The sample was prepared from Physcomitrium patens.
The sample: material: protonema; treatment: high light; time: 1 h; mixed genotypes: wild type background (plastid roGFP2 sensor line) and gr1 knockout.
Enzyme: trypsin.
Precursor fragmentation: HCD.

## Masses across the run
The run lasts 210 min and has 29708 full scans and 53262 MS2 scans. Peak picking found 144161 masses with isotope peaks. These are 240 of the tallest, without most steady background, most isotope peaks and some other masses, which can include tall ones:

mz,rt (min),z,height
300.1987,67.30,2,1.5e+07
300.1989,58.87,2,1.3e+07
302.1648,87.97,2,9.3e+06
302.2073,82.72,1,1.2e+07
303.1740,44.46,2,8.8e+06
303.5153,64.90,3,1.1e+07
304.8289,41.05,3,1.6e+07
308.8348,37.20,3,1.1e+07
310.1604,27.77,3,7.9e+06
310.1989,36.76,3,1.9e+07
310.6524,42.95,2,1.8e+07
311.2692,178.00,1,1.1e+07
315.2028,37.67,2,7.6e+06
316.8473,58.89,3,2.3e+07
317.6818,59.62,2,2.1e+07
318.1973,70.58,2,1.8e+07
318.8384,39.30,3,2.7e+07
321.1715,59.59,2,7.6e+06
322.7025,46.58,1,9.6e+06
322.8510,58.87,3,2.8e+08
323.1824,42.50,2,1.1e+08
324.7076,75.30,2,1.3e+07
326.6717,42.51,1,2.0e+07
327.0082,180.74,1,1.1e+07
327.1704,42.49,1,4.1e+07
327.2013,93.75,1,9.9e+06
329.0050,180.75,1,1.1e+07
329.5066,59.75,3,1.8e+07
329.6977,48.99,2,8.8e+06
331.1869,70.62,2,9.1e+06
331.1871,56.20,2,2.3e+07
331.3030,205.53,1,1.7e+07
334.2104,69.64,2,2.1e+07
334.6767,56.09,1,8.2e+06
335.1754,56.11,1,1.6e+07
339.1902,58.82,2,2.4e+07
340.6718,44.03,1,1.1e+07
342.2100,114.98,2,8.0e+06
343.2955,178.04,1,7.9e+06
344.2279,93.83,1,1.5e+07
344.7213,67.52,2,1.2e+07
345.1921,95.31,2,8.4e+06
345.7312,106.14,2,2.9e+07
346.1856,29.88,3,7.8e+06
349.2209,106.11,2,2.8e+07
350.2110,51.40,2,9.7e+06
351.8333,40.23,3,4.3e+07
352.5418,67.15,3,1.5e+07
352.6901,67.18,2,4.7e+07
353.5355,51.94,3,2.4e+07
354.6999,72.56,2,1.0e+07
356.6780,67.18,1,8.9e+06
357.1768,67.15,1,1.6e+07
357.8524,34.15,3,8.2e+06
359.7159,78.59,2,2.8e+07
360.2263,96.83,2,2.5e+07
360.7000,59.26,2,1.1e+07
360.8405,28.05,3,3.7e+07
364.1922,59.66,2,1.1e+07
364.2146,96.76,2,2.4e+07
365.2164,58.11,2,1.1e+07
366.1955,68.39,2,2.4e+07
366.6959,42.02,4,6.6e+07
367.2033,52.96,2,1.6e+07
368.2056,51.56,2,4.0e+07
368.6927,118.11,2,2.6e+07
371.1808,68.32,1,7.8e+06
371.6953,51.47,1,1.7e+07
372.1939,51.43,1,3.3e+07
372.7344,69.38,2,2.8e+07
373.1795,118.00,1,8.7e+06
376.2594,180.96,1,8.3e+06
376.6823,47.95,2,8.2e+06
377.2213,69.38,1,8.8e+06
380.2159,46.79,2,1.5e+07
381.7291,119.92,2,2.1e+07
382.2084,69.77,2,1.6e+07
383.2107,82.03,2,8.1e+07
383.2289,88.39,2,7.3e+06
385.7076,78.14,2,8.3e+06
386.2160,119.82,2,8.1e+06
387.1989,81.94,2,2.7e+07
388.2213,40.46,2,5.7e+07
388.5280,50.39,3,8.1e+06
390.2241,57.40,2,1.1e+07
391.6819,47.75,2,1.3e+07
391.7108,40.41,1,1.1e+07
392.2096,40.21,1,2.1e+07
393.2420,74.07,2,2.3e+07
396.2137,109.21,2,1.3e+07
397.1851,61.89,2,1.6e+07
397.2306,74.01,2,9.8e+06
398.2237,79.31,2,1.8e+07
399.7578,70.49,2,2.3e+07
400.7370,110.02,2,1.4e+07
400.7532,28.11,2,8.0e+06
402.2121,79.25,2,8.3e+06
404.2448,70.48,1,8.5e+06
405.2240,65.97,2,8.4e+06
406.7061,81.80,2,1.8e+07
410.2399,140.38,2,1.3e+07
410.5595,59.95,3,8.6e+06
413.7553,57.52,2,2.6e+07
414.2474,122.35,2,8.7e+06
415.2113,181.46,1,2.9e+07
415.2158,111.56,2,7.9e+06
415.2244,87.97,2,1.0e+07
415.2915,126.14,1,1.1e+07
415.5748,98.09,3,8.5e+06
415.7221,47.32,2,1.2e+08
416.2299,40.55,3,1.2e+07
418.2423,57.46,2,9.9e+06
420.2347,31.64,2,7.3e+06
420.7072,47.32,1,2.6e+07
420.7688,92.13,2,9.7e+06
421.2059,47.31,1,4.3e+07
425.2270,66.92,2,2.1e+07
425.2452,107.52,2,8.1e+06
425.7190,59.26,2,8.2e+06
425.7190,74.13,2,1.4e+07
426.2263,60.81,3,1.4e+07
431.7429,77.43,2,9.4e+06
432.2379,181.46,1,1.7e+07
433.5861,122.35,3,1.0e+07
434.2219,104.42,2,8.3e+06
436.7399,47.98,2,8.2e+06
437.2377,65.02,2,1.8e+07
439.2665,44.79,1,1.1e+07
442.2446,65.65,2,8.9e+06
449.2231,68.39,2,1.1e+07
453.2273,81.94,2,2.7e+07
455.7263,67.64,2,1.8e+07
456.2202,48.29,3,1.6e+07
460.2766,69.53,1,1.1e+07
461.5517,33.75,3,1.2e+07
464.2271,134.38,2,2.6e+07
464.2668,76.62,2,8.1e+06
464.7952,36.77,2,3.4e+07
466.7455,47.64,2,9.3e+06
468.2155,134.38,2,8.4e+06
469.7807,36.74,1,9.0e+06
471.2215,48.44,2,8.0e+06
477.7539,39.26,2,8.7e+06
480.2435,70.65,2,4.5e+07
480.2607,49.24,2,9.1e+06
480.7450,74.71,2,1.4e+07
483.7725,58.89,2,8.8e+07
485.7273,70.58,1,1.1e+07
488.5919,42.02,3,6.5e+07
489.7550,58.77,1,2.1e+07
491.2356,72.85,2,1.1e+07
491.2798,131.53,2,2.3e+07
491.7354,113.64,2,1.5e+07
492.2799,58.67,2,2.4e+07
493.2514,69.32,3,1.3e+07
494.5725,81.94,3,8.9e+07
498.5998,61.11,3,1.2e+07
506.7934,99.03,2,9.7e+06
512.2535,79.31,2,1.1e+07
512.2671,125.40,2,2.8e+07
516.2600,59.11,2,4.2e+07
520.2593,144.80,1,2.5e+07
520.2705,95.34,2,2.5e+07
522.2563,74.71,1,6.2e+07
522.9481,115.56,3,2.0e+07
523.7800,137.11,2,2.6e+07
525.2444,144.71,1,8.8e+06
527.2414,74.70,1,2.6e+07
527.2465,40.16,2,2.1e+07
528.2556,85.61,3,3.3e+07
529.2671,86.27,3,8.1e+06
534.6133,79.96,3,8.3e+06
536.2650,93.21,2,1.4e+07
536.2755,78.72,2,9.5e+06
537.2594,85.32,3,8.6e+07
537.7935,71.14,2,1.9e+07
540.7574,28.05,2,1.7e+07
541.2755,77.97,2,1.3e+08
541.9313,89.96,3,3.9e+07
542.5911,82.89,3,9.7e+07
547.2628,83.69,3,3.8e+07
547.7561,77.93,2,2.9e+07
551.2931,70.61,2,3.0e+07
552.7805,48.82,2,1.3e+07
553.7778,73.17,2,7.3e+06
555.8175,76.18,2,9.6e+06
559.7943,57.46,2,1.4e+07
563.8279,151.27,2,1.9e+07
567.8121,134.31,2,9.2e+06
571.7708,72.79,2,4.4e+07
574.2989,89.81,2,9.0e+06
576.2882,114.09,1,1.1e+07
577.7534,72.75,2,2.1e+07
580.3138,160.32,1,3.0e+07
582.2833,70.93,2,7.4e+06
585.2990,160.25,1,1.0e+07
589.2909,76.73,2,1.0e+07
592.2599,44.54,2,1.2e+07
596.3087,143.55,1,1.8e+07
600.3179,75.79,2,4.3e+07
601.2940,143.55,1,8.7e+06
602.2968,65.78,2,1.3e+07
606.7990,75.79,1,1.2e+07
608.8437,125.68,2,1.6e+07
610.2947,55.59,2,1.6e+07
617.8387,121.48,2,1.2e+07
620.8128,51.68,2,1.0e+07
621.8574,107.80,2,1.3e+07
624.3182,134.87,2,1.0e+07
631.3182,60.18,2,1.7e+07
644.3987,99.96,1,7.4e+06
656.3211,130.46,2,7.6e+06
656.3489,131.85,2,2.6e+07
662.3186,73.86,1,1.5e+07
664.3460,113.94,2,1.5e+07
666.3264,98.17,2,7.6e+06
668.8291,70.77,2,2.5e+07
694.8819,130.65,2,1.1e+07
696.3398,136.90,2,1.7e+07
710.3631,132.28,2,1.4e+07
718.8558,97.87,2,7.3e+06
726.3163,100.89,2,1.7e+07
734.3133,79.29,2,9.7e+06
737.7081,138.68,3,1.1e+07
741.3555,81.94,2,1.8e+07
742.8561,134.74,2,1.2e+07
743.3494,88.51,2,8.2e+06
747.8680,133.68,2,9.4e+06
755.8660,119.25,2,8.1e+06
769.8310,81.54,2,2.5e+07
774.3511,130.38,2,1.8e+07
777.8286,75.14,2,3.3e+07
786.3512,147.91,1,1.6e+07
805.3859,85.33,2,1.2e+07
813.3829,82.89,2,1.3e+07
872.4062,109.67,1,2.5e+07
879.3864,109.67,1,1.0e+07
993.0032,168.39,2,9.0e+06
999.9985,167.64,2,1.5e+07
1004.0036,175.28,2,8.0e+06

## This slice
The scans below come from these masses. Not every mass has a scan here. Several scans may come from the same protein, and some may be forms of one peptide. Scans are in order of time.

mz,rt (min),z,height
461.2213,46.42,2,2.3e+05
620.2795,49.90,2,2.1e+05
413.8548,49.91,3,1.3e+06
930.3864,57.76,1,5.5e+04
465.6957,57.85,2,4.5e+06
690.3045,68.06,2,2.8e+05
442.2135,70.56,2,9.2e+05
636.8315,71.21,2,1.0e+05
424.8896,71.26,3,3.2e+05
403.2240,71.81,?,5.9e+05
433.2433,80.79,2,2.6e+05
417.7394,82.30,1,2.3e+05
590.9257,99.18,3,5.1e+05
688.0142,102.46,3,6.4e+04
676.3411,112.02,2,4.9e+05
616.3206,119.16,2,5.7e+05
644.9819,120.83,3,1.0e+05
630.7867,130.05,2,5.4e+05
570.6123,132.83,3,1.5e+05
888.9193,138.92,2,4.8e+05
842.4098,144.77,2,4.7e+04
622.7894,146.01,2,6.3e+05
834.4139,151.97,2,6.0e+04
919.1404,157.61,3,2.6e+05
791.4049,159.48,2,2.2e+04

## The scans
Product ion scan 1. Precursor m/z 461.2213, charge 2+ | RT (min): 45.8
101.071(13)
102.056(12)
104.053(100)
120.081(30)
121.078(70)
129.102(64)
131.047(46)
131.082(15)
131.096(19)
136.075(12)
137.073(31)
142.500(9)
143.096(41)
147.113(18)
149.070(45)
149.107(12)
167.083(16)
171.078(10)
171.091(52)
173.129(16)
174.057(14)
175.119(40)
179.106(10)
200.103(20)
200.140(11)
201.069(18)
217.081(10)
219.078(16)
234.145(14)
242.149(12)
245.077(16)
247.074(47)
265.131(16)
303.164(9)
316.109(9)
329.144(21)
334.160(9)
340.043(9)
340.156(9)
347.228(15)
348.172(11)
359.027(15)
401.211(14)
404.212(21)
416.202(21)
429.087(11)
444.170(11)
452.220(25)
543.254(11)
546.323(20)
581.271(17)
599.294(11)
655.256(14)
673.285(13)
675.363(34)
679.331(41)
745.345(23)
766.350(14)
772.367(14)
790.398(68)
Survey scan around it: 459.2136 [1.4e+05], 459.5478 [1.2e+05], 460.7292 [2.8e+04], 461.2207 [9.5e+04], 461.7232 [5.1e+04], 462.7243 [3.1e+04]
Annotation: {"147.113": "y1 +K", "234.145": "y2 +S", "347.228": "y3 +L", "546.323": "y5 +AQ", "675.363": "y6 +E", "790.398": "y7 +D", "247.074": "b2 +MD", "129.102": "y1-H2O", "219.078": "a2", "329.144": "internal EAQ", "444.170": "internal DEAQ", "101.071": "immonium Q", "102.056": "immonium E", "104.053": "immonium M"}
Leading candidate: MDEAQLSK
Certainty: confident, 99%

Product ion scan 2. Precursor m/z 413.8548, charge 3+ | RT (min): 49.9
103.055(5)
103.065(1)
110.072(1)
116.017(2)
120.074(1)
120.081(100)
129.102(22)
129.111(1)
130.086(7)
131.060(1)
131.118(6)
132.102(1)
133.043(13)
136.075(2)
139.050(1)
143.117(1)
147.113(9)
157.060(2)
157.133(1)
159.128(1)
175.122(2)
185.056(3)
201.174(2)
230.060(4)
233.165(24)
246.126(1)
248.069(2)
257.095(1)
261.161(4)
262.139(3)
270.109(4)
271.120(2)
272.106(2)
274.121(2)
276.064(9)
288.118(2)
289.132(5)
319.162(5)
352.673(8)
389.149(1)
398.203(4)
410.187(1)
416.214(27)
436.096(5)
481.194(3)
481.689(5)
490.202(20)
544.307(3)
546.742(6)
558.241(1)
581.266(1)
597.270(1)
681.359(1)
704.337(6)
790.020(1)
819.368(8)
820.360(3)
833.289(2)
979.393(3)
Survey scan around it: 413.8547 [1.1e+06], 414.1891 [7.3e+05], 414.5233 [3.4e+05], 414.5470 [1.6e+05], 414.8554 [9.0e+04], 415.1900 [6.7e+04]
Annotation: {"147.113": "y1 +K", "262.139": "y2 +D", "319.162": "y3 +G", "416.214": "y4 +P", "544.307": "y5 +K", "704.337": "y6 +C[Carbamidomethyl]", "352.673": "y6^2+", "819.368": "y7 +D", "410.187": "y7^2+", "979.393": "y8 +C[Carbamidomethyl]", "490.202": "y8^2+", "546.742": "y9^2+ +L", "261.161": "b2 +FL", "129.102": "y1-H2O", "130.086": "y1-NH3", "398.203": "y4-H2O", "481.689": "y8-NH3^2+", "481.194": "b8-NH3^2+", "233.165": "a2", "246.126": "internal LC[Carbamidomethyl]-CO", "248.069": "internal C[Carbamidomethyl]D-CO", "270.109": "internal PGD", "274.121": "internal LC[Carbamidomethyl]", "276.064": "internal C[Carbamidomethyl]D", "289.132": "internal C[Carbamidomethyl]K", "389.149": "internal LC[Carbamidomethyl]D", "436.096": "internal C[Carbamidomethyl]DC[Carbamidomethyl]", "120.081": "immonium F", "133.043": "immonium C(cam)"}
Leading candidate: FLC[Carbamidomethyl]DC[Carbamidomethyl]KPGDK
Certainty: confident, 99%

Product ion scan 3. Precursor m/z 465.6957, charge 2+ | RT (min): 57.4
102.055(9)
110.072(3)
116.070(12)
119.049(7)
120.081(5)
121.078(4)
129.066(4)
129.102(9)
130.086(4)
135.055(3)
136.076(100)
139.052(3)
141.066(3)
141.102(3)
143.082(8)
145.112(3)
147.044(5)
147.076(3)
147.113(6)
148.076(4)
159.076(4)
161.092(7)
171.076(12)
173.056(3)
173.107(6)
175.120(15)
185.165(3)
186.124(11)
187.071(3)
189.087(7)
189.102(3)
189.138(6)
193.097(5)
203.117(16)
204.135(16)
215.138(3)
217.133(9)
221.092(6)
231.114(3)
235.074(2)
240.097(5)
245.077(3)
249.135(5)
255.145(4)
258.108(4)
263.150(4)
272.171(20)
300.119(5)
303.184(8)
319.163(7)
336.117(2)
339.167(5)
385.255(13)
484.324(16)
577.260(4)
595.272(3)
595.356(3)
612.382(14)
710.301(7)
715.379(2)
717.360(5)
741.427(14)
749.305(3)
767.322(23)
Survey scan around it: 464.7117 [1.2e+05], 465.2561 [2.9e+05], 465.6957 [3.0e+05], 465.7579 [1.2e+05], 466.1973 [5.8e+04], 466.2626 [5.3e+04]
Annotation: {"147.113": "y1 +K", "204.135": "y2 +G", "319.163": "y3 +D", "595.272": "y5 +EF", "710.301": "y6 +D", "767.322": "y7 +G", "221.092": "b2 +YG", "336.117": "b3 +D", "129.102": "y1-H2O", "130.086": "y1-NH3", "186.124": "y2-H2O", "577.260": "y5-H2O", "749.305": "y7-H2O", "193.097": "a2", "102.055": "immonium E", "120.081": "immonium F", "136.076": "immonium Y"}
Leading candidate: YGDEFDGK
Certainty: confident, 99%

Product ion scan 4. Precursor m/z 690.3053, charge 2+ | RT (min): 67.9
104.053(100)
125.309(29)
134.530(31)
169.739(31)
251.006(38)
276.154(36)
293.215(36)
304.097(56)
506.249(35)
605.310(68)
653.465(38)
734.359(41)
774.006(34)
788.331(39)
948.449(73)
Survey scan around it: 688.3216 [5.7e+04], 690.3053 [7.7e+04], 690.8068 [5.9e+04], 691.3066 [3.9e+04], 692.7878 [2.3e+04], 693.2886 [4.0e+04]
Annotation: {"276.154": "y2 +EK", "506.249": "y4 +TE", "605.310": "y5 +V", "734.359": "y6 +E", "948.449": "y8 +DV", "304.097": "b3 +MGD", "104.053": "immonium M"}
Leading candidate: MGDQDVEVTEEK
Certainty: confident, 99%

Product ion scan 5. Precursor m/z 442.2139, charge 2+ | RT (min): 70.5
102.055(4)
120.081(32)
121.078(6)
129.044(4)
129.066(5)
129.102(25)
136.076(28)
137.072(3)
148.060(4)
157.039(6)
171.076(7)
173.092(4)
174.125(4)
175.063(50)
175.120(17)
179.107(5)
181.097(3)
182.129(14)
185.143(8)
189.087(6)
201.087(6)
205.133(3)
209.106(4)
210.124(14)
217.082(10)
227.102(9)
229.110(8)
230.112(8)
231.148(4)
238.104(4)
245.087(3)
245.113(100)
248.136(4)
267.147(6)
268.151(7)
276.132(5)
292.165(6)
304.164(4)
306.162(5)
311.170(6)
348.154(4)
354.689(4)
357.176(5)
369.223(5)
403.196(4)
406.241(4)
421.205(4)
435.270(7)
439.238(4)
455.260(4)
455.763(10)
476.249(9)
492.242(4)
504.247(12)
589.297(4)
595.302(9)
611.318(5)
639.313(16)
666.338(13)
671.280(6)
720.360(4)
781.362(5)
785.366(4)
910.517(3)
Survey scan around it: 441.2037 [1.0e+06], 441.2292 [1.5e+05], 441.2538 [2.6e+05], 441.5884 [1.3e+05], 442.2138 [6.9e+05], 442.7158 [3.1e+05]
Annotation: {"148.060": "y1 +E", "245.113": "y2 +P", "720.360": "y6", "292.165": "b2 +YK", "421.205": "b3 +E", "492.242": "b4 +A", "639.313": "b5 +F", "227.102": "y2-H2O", "403.196": "b3-H2O", "611.318": "a5", "348.154": "internal EAF", "476.249": "internal KEAF", "102.055": "immonium E", "120.081": "immonium F", "136.076": "immonium Y"}
Leading candidate: YKEAFPE
Certainty: confident, 98%

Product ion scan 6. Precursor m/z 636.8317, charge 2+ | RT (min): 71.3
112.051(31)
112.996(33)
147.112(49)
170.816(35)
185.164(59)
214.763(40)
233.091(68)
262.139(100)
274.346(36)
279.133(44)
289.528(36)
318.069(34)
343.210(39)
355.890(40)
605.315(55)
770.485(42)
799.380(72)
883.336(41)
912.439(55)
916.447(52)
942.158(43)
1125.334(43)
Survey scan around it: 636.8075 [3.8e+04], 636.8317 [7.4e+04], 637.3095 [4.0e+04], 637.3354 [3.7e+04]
Annotation: {"147.112": "y1 +K", "262.139": "y2 +D", "799.380": "b7", "912.439": "b8 +L"}
Leading candidate: RGENLDNLVDK
Certainty: fairly confident, 90%

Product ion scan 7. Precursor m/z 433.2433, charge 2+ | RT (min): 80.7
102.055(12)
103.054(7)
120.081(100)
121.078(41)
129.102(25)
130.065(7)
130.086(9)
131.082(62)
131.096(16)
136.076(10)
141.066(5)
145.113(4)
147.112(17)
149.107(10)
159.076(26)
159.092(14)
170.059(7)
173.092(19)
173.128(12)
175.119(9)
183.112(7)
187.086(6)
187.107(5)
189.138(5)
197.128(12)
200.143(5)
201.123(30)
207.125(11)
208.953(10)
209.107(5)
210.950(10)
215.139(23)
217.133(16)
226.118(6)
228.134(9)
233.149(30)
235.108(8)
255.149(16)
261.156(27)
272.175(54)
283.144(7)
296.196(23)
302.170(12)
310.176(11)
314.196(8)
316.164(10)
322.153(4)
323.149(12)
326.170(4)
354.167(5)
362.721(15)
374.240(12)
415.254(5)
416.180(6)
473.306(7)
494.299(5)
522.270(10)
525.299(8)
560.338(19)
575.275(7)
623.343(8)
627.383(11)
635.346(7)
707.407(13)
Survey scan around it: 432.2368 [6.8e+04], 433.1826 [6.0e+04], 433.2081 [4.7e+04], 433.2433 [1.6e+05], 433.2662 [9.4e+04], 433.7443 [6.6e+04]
Annotation: {"147.112": "y1 +K", "261.156": "y2 +N", "374.240": "y3 +I", "473.306": "y4 +V", "560.338": "y5 +S", "707.407": "y6 +F", "159.076": "b2 +SA", "129.102": "y1-H2O", "130.086": "y1-NH3", "141.066": "b2-H2O", "131.082": "a2", "120.081": "immonium F"}
Leading candidate: SAFSVINK
Certainty: confident, 99%

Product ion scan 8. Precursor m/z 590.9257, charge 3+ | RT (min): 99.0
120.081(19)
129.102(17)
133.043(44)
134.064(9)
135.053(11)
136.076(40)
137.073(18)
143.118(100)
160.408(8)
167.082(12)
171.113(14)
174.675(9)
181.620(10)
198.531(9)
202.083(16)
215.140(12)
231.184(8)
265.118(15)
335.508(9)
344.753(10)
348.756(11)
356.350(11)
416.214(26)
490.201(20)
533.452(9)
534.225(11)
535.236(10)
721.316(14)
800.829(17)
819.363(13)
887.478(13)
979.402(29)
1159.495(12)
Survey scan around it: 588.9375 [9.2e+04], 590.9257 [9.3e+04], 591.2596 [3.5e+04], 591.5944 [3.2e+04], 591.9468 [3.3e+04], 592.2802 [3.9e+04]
Compared with scan 2, this peptide measures about 531.21 Da heavier. The peaks in common include that scan's y4, y7, y8 and y8^2+.
Annotation: {"416.214": "y4", "819.363": "y7 +DC[Carbamidomethyl]K", "979.402": "y8 +C[Carbamidomethyl]", "490.201": "y8^2+", "800.829": "y13^2+", "534.225": "y13^3+", "171.113": "b2 +GI", "129.102": "y1-H2O", "143.118": "a2", "202.083": "internal SN", "535.236": "internal NFLC[Carbamidomethyl]", "120.081": "immonium F", "133.043": "immonium C(cam)"}
Leading candidate: GIC[Carbamidomethyl]SNFLC[Carbamidomethyl]DC[Carbamidomethyl]KPGDK
Certainty: fairly confident, 90%

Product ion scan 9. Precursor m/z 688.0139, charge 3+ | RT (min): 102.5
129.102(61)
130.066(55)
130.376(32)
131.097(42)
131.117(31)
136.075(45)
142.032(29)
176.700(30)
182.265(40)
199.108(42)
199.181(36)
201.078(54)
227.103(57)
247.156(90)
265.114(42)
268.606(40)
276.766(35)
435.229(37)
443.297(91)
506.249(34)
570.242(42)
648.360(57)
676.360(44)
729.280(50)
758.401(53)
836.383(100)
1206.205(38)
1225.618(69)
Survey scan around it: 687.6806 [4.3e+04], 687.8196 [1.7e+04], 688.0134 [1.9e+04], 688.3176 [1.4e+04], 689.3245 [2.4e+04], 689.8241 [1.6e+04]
Annotation: {"443.297": "y4", "758.401": "y7 +AED", "676.360": "b5", "836.383": "b6 +C[Carbamidomethyl]", "129.102": "y1-H2O", "648.360": "a5", "136.075": "immonium Y"}
Leading candidate: RAVYWC[Carbamidomethyl]PELQAEDPAKK selected as M+1
Certainty: fairly confident, 90%

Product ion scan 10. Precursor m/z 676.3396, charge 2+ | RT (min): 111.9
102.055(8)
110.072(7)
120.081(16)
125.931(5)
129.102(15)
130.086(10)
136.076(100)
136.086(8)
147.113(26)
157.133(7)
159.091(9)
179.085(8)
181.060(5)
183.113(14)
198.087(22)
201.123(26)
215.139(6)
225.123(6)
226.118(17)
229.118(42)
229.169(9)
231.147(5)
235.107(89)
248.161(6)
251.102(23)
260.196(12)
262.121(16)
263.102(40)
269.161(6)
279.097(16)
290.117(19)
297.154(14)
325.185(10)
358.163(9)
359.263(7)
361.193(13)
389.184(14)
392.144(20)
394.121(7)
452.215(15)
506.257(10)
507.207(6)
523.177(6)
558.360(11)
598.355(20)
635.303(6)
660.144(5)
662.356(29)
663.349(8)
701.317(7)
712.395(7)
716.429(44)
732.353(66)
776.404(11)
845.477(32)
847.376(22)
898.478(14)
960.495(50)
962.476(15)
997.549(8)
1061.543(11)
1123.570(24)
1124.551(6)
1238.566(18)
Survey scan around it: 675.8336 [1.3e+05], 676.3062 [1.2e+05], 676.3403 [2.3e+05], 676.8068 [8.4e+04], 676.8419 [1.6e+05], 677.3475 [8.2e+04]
Annotation: {"147.113": "y1 +K", "260.196": "y2 +L", "359.263": "y3 +V", "558.360": "y5 +AQ", "716.429": "y7 +GT", "845.477": "y8 +E", "960.495": "y9 +D", "1123.570": "y10 +Y", "229.118": "b2 +LD", "507.207": "b4 +YD", "129.102": "y1-H2O", "130.086": "y1-NH3", "201.123": "a2", "394.121": "internal DYD", "102.055": "immonium E", "136.076": "immonium Y"}
Leading candidate: LDYDEGTAQVLK
Certainty: confident, 99%

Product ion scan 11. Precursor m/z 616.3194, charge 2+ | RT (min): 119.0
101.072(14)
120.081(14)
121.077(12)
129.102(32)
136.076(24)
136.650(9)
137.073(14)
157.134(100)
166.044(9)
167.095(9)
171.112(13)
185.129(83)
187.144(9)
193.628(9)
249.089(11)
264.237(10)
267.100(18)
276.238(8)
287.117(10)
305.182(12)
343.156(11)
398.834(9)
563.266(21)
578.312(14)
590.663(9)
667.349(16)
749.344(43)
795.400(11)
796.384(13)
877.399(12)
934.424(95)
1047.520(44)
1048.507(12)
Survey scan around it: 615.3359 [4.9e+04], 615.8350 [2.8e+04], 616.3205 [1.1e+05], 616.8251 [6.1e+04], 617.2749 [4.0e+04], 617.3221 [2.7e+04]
Annotation: {"305.182": "y3 +SAK", "563.266": "y5 +EE", "749.344": "y6 +W", "877.399": "y7 +Q", "934.424": "y8 +G", "1047.520": "y9 +L", "185.129": "b2 +AL", "129.102": "y1-H2O", "157.134": "a2", "171.112": "internal LG", "101.072": "immonium Q"}
Leading candidate: ALLGQWEESAK
Certainty: confident, 99%

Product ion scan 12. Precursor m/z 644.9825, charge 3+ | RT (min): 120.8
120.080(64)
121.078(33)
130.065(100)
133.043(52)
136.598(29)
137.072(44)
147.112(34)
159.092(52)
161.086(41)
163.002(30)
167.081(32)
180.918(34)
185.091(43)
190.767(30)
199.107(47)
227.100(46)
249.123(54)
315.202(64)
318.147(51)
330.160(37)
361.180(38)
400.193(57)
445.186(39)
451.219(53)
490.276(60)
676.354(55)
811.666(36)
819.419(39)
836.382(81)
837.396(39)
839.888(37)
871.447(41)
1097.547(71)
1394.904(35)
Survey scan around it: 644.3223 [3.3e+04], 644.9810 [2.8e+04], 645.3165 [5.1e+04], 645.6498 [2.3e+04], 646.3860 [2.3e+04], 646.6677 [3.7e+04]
Annotation: {"147.112": "y1 +K", "315.202": "y3 +PA", "871.447": "y8", "1097.547": "y10 +PE", "490.276": "b4", "676.354": "b5 +W", "836.382": "b6 +C[Carbamidomethyl]", "133.043": "immonium C(cam)", "159.092": "immonium W"}
Leading candidate: RAVYWC[Carbamidomethyl]PELQAEDPAK
Certainty: fairly confident, 90%

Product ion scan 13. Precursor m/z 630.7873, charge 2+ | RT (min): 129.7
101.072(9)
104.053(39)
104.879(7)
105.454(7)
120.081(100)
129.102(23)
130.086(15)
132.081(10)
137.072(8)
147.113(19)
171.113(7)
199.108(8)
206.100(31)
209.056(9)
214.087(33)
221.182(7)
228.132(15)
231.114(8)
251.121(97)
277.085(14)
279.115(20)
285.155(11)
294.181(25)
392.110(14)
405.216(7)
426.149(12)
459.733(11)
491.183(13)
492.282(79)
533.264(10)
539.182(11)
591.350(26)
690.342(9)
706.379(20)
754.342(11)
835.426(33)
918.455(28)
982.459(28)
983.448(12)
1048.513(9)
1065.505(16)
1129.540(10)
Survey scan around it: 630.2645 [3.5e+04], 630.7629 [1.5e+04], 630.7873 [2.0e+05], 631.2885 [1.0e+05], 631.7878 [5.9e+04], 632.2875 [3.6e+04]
Annotation: {"147.113": "y1 +K", "294.181": "y2 +F", "492.282": "y4 +PT", "591.350": "y5 +V", "706.379": "y6 +D", "835.426": "y7 +E", "982.459": "y8 +M[Oxidation]", "1129.540": "y9 +F", "279.115": "b2 +MF", "426.149": "b3 +M[Oxidation]", "129.102": "y1-H2O", "130.086": "y1-NH3", "918.455": "y8-CH4SO", "251.121": "a2", "171.113": "internal PT-CO", "199.108": "internal PT", "277.085": "internal M[Oxidation]E", "392.110": "internal M[Oxidation]ED", "491.183": "internal M[Oxidation]EDV", "539.182": "internal FM[Oxidation]ED", "104.053": "immonium M", "120.081": "immonium F"}
Leading candidate: MFM[Oxidation]EDVPTFK
Certainty: confident, 99%

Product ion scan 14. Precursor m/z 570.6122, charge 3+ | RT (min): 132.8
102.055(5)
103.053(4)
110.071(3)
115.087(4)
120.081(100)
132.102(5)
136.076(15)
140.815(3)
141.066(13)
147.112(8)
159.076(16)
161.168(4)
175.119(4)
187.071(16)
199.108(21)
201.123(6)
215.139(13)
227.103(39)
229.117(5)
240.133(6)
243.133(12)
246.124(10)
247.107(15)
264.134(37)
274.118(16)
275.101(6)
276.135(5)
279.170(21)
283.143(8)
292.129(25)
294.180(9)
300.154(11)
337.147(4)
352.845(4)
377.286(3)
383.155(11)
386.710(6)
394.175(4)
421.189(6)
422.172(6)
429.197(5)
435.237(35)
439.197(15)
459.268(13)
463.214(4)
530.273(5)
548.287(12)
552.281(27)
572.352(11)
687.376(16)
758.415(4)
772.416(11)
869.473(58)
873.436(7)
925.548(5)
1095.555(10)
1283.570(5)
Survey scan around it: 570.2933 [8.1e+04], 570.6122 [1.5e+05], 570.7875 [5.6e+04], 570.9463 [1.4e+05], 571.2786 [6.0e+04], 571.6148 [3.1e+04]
Annotation: {"147.112": "y1 +K", "294.180": "y2 +F", "772.416": "y6", "386.710": "y6^2+", "869.473": "y7 +P", "435.237": "y7^2+", "1095.555": "y9 +PE", "548.287": "y9^2+", "187.071": "b2 +AD", "300.154": "b3 +L", "429.197": "b4 +E", "159.076": "a2", "463.214": "internal PPMH", "102.055": "immonium E", "110.071": "immonium H", "120.081": "immonium F"}
Leading candidate: ADLEGEPEPPMHLFK
Certainty: confident, 99%

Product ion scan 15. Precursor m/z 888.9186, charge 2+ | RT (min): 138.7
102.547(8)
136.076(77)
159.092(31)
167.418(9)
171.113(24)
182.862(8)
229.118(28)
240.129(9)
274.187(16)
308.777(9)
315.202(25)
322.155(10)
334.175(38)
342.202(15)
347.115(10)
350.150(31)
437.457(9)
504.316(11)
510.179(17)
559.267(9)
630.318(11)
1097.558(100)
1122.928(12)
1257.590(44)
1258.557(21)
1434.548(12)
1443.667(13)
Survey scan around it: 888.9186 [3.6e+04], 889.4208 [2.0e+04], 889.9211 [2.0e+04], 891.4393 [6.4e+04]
Compared with scan 12, the neutral mass is about 156.10 Da lighter. Shared peaks include that scan's y3 and y10. Moved by the same mass: that scan's b4 to 334.175 (b3 here).
Annotation: {"315.202": "y3 +PAK", "559.267": "y5 +ED", "630.318": "y6 +A", "1097.558": "y10", "1257.590": "y11 +C[Carbamidomethyl]", "1443.667": "y12 +W", "171.113": "b2 +AV", "334.175": "b3 +Y", "322.155": "internal YW-CO", "350.150": "internal YW", "510.179": "internal YWC[Carbamidomethyl]", "136.076": "immonium Y", "159.092": "immonium W"}
Leading candidate: AVYWC[Carbamidomethyl]PELQAEDPAK
Certainty: confident, 99%

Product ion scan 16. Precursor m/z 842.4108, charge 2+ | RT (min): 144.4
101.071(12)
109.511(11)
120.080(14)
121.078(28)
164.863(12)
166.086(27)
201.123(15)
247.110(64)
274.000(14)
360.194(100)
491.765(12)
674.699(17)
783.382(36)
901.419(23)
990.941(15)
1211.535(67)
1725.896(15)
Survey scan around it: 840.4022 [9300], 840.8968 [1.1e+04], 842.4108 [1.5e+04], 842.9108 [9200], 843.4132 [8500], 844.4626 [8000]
Annotation: {"783.382": "y7", "1211.535": "y11", "247.110": "b2 +VM[Oxidation]", "360.194": "b3 +L"}
Leading candidate: VM[Oxidation]LLPESDPNATHIM
Certainty: fairly confident, 90%

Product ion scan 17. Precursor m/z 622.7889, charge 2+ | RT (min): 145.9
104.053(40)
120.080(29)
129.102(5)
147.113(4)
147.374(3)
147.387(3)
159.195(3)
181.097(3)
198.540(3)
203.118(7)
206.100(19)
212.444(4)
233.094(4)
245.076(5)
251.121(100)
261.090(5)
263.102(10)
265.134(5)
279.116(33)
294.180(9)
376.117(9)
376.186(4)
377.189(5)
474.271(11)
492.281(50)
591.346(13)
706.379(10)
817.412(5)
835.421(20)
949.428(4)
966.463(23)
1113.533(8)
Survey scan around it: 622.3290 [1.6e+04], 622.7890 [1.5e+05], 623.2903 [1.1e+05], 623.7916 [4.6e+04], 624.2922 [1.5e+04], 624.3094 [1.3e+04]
Compared with scan 13, the neutral mass is about 16.00 Da lighter. Recurring here: that scan's b2, y1, y2, y4, y5, y6 and y7. Moved by the same mass: scan 13's y8 to 966.463, y9 to 1113.533.
Annotation: {"147.113": "y1 +K", "294.180": "y2 +F", "492.281": "y4 +PT", "591.346": "y5 +V", "706.379": "y6 +D", "835.421": "y7 +E", "966.463": "y8 +M", "1113.533": "y9 +F", "279.116": "b2 +MF", "129.102": "y1-H2O", "474.271": "y4-H2O", "817.412": "y7-H2O", "949.428": "y8-NH3", "251.121": "a2", "233.094": "internal ME-CO", "245.076": "internal ED", "261.090": "internal ME", "376.117": "internal MED", "104.053": "immonium M", "120.080": "immonium F"}
Leading candidate: MFMEDVPTFK
Certainty: confident, 99%

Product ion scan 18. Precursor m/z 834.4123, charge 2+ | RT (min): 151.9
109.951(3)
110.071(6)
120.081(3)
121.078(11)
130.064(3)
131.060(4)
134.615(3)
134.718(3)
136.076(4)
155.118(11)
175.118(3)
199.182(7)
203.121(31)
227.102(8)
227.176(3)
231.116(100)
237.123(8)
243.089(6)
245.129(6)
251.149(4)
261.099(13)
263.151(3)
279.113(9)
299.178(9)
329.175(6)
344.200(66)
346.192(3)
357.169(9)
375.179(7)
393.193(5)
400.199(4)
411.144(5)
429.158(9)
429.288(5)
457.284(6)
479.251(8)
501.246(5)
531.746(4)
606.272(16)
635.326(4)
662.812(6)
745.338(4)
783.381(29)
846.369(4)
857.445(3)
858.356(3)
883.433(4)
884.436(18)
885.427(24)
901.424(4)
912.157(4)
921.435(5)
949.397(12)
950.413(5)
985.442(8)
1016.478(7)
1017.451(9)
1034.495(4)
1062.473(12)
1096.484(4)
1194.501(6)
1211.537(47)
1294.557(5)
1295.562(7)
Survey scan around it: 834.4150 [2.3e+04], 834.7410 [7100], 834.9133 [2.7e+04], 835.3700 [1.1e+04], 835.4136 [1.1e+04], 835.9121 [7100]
Against scan 16, this peptide measures about 16.00 Da lighter. The peaks in common include that scan's y7 and y11. Shifted by that mass: that scan's b2 to 231.116, b3 to 344.200.
Annotation: {"400.199": "y3 +HIM", "501.246": "y4 +T", "783.381": "y7 +PNA", "985.442": "y9 +SD", "1211.537": "y11 +PE", "606.272": "y11^2+", "662.812": "y12^2+ +L", "231.116": "b2 +VM", "344.200": "b3 +L", "457.284": "b4 +L", "245.129": "y2-H2O", "1194.501": "y11-NH3", "203.121": "a2", "429.288": "a4", "199.182": "internal LL-CO", "227.102": "internal PE", "227.176": "internal LL", "251.149": "internal HI", "429.158": "internal PESD", "110.071": "immonium H"}
Leading candidate: VMLLPESDPNATHIM
Certainty: confident, 99%

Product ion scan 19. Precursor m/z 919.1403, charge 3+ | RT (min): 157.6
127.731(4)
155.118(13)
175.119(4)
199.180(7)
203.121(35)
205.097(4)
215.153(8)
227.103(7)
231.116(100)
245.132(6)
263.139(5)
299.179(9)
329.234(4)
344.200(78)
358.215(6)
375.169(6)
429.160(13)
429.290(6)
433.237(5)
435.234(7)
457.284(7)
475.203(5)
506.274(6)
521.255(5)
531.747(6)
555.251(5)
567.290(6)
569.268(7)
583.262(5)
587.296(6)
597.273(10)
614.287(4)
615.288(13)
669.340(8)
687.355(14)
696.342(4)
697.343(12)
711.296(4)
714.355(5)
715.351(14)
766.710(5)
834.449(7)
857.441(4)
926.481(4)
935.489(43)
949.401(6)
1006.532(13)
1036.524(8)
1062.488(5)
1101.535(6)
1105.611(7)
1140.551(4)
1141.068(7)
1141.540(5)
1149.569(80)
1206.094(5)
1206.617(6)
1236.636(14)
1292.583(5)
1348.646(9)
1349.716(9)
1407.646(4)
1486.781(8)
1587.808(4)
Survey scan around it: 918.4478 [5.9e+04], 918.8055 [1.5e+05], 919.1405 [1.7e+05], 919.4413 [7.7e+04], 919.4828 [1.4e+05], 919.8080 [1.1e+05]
Annotation: {"175.119": "y1 +R", "435.234": "y3 +PY", "506.274": "y4 +A", "834.449": "y8", "935.489": "y9 +T", "1006.532": "y10 +A", "1105.611": "y11 +V", "1236.636": "y12 +M", "1349.716": "y13 +I", "1486.781": "y14 +H", "1587.808": "y15 +T", "1036.524": "y20^2+", "1149.569": "y22^2+ +PE", "1206.094": "y23^2+ +L", "231.116": "b2 +VM", "344.200": "b3 +L", "457.284": "b4 +L", "926.481": "y18-H2O^2+", "1140.551": "y22-H2O^2+", "1141.068": "y22-NH3^2+", "203.121": "a2", "429.290": "a4", "227.103": "internal PE", "245.132": "internal ML", "358.215": "internal MLL", "429.160": "internal PESD"}
Leading candidate: VMLLPESDPNATHIMVATGTGIAPYR selected as M+1
Certainty: confident, 99%

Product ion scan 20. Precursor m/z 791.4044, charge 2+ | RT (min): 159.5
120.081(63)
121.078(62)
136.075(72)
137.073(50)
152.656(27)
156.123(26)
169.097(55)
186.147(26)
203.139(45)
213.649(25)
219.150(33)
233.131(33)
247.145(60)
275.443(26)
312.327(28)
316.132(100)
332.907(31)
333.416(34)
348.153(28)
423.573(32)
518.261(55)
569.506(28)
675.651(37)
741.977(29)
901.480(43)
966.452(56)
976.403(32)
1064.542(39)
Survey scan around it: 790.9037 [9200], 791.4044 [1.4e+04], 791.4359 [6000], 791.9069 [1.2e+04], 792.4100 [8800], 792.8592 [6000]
Annotation: {"203.139": "y2 +LA", "518.261": "y5 +PAM[Oxidation]", "247.145": "b2 +VF", "901.480": "b8", "1064.542": "b9 +Y", "219.150": "a2", "316.132": "internal PAM[Oxidation]", "120.081": "immonium F", "136.075": "immonium Y"}
Leading candidate: VFVQQVEAYPAM[Oxidation]LA
Certainty: leaning, 80%

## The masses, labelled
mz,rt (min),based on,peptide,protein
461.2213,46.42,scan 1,MDEAQLSK,STI1 domain-containing protein (A0A2K1IUK1)
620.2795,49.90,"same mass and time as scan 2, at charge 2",FLC[Carbamidomethyl]DC[Carbamidomethyl]KPGDK,"Ferredoxin--NADP reductase, chloroplastic (A9SX66)"
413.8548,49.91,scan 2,FLC[Carbamidomethyl]DC[Carbamidomethyl]KPGDK,"Ferredoxin--NADP reductase, chloroplastic (A9SX66)"
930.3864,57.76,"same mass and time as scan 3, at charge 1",YGDEFDGK,"Ferredoxin--NADP reductase, chloroplastic (A9SX66)"
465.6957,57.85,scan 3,YGDEFDGK,"Ferredoxin--NADP reductase, chloroplastic (A9SX66)"
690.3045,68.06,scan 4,MGDQDVEVTEEK,STI1 domain-containing protein (A0A2K1IUK1)
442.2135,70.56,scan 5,YKEAFPE,"Ferredoxin--NADP reductase, chloroplastic (A9SX66)"
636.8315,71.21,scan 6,RGENLDNLVDK,Uncharacterized protein (A0A2K1IAE2)
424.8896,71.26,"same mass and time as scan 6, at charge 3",RGENLDNLVDK,Uncharacterized protein (A0A2K1IAE2)
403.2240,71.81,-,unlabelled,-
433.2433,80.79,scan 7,SAFSVINK,Uncharacterized protein (A0A2K1IAE2)
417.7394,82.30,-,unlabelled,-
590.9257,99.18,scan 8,GIC[Carbamidomethyl]SNFLC[Carbamidomethyl]DC[Carbamidomethyl]KPGDK,"Ferredoxin--NADP reductase, chloroplastic (A9SX66)"
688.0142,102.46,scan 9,RAVYWC[Carbamidomethyl]PELQAEDPAKK selected as M+1,"Ferredoxin--NADP reductase, chloroplastic (A9SX66)"
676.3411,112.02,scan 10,LDYDEGTAQVLK,STI1 domain-containing protein (A0A2K1IUK1)
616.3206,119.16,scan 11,ALLGQWEESAK,STI1 domain-containing protein (A0A2K1IUK1)
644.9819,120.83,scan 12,RAVYWC[Carbamidomethyl]PELQAEDPAK,"Ferredoxin--NADP reductase, chloroplastic (A9SX66)"
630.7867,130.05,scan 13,MFM[Oxidation]EDVPTFK,"Ferredoxin--NADP reductase, chloroplastic (A9SX66)"
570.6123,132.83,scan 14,ADLEGEPEPPMHLFK,"Ferredoxin--NADP reductase, chloroplastic (A9SX66)"
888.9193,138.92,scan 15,AVYWC[Carbamidomethyl]PELQAEDPAK,"Ferredoxin--NADP reductase, chloroplastic (A9SX66)"
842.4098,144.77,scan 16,VM[Oxidation]LLPESDPNATHIM,"Ferredoxin--NADP reductase, chloroplastic (A9SX66)"
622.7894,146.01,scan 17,MFMEDVPTFK,"Ferredoxin--NADP reductase, chloroplastic (A9SX66)"
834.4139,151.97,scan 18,VMLLPESDPNATHIM,"Ferredoxin--NADP reductase, chloroplastic (A9SX66)"
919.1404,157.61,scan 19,VMLLPESDPNATHIMVATGTGIAPYR selected as M+1,"Ferredoxin--NADP reductase, chloroplastic (A9SX66)"
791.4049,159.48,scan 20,VFVQQVEAYPAM[Oxidation]LA (uncertain),"STI1 domain-containing protein (A0A2K1IUK1), if the peptide is right"

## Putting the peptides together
- Scans 1, 4, 10 and 11: 4 peptides of STI1 domain-containing protein (LOC112272981, A0A2K1IUK1). These scans cover residues 122-141, 216-226 and 234-245 of its 433 residues. Scan 20 may belong here too.
- Scans 2, 3, 5, 8, 9, 12, 13, 14, 15, 16, 17, 18 and 19: 11 peptides of Ferredoxin--NADP reductase, chloroplastic (LOC112286667, A9SX66). These scans cover residues 77-91, 162-169, 177-208, 218-243, 249-258 and 284-290 of its 378 residues.
- Scans 6 and 7: 2 peptides of Uncharacterized protein (LOC112278414, A0A2K1IAE2). These scans cover residues 91-98 and 165-175 of its 200 residues.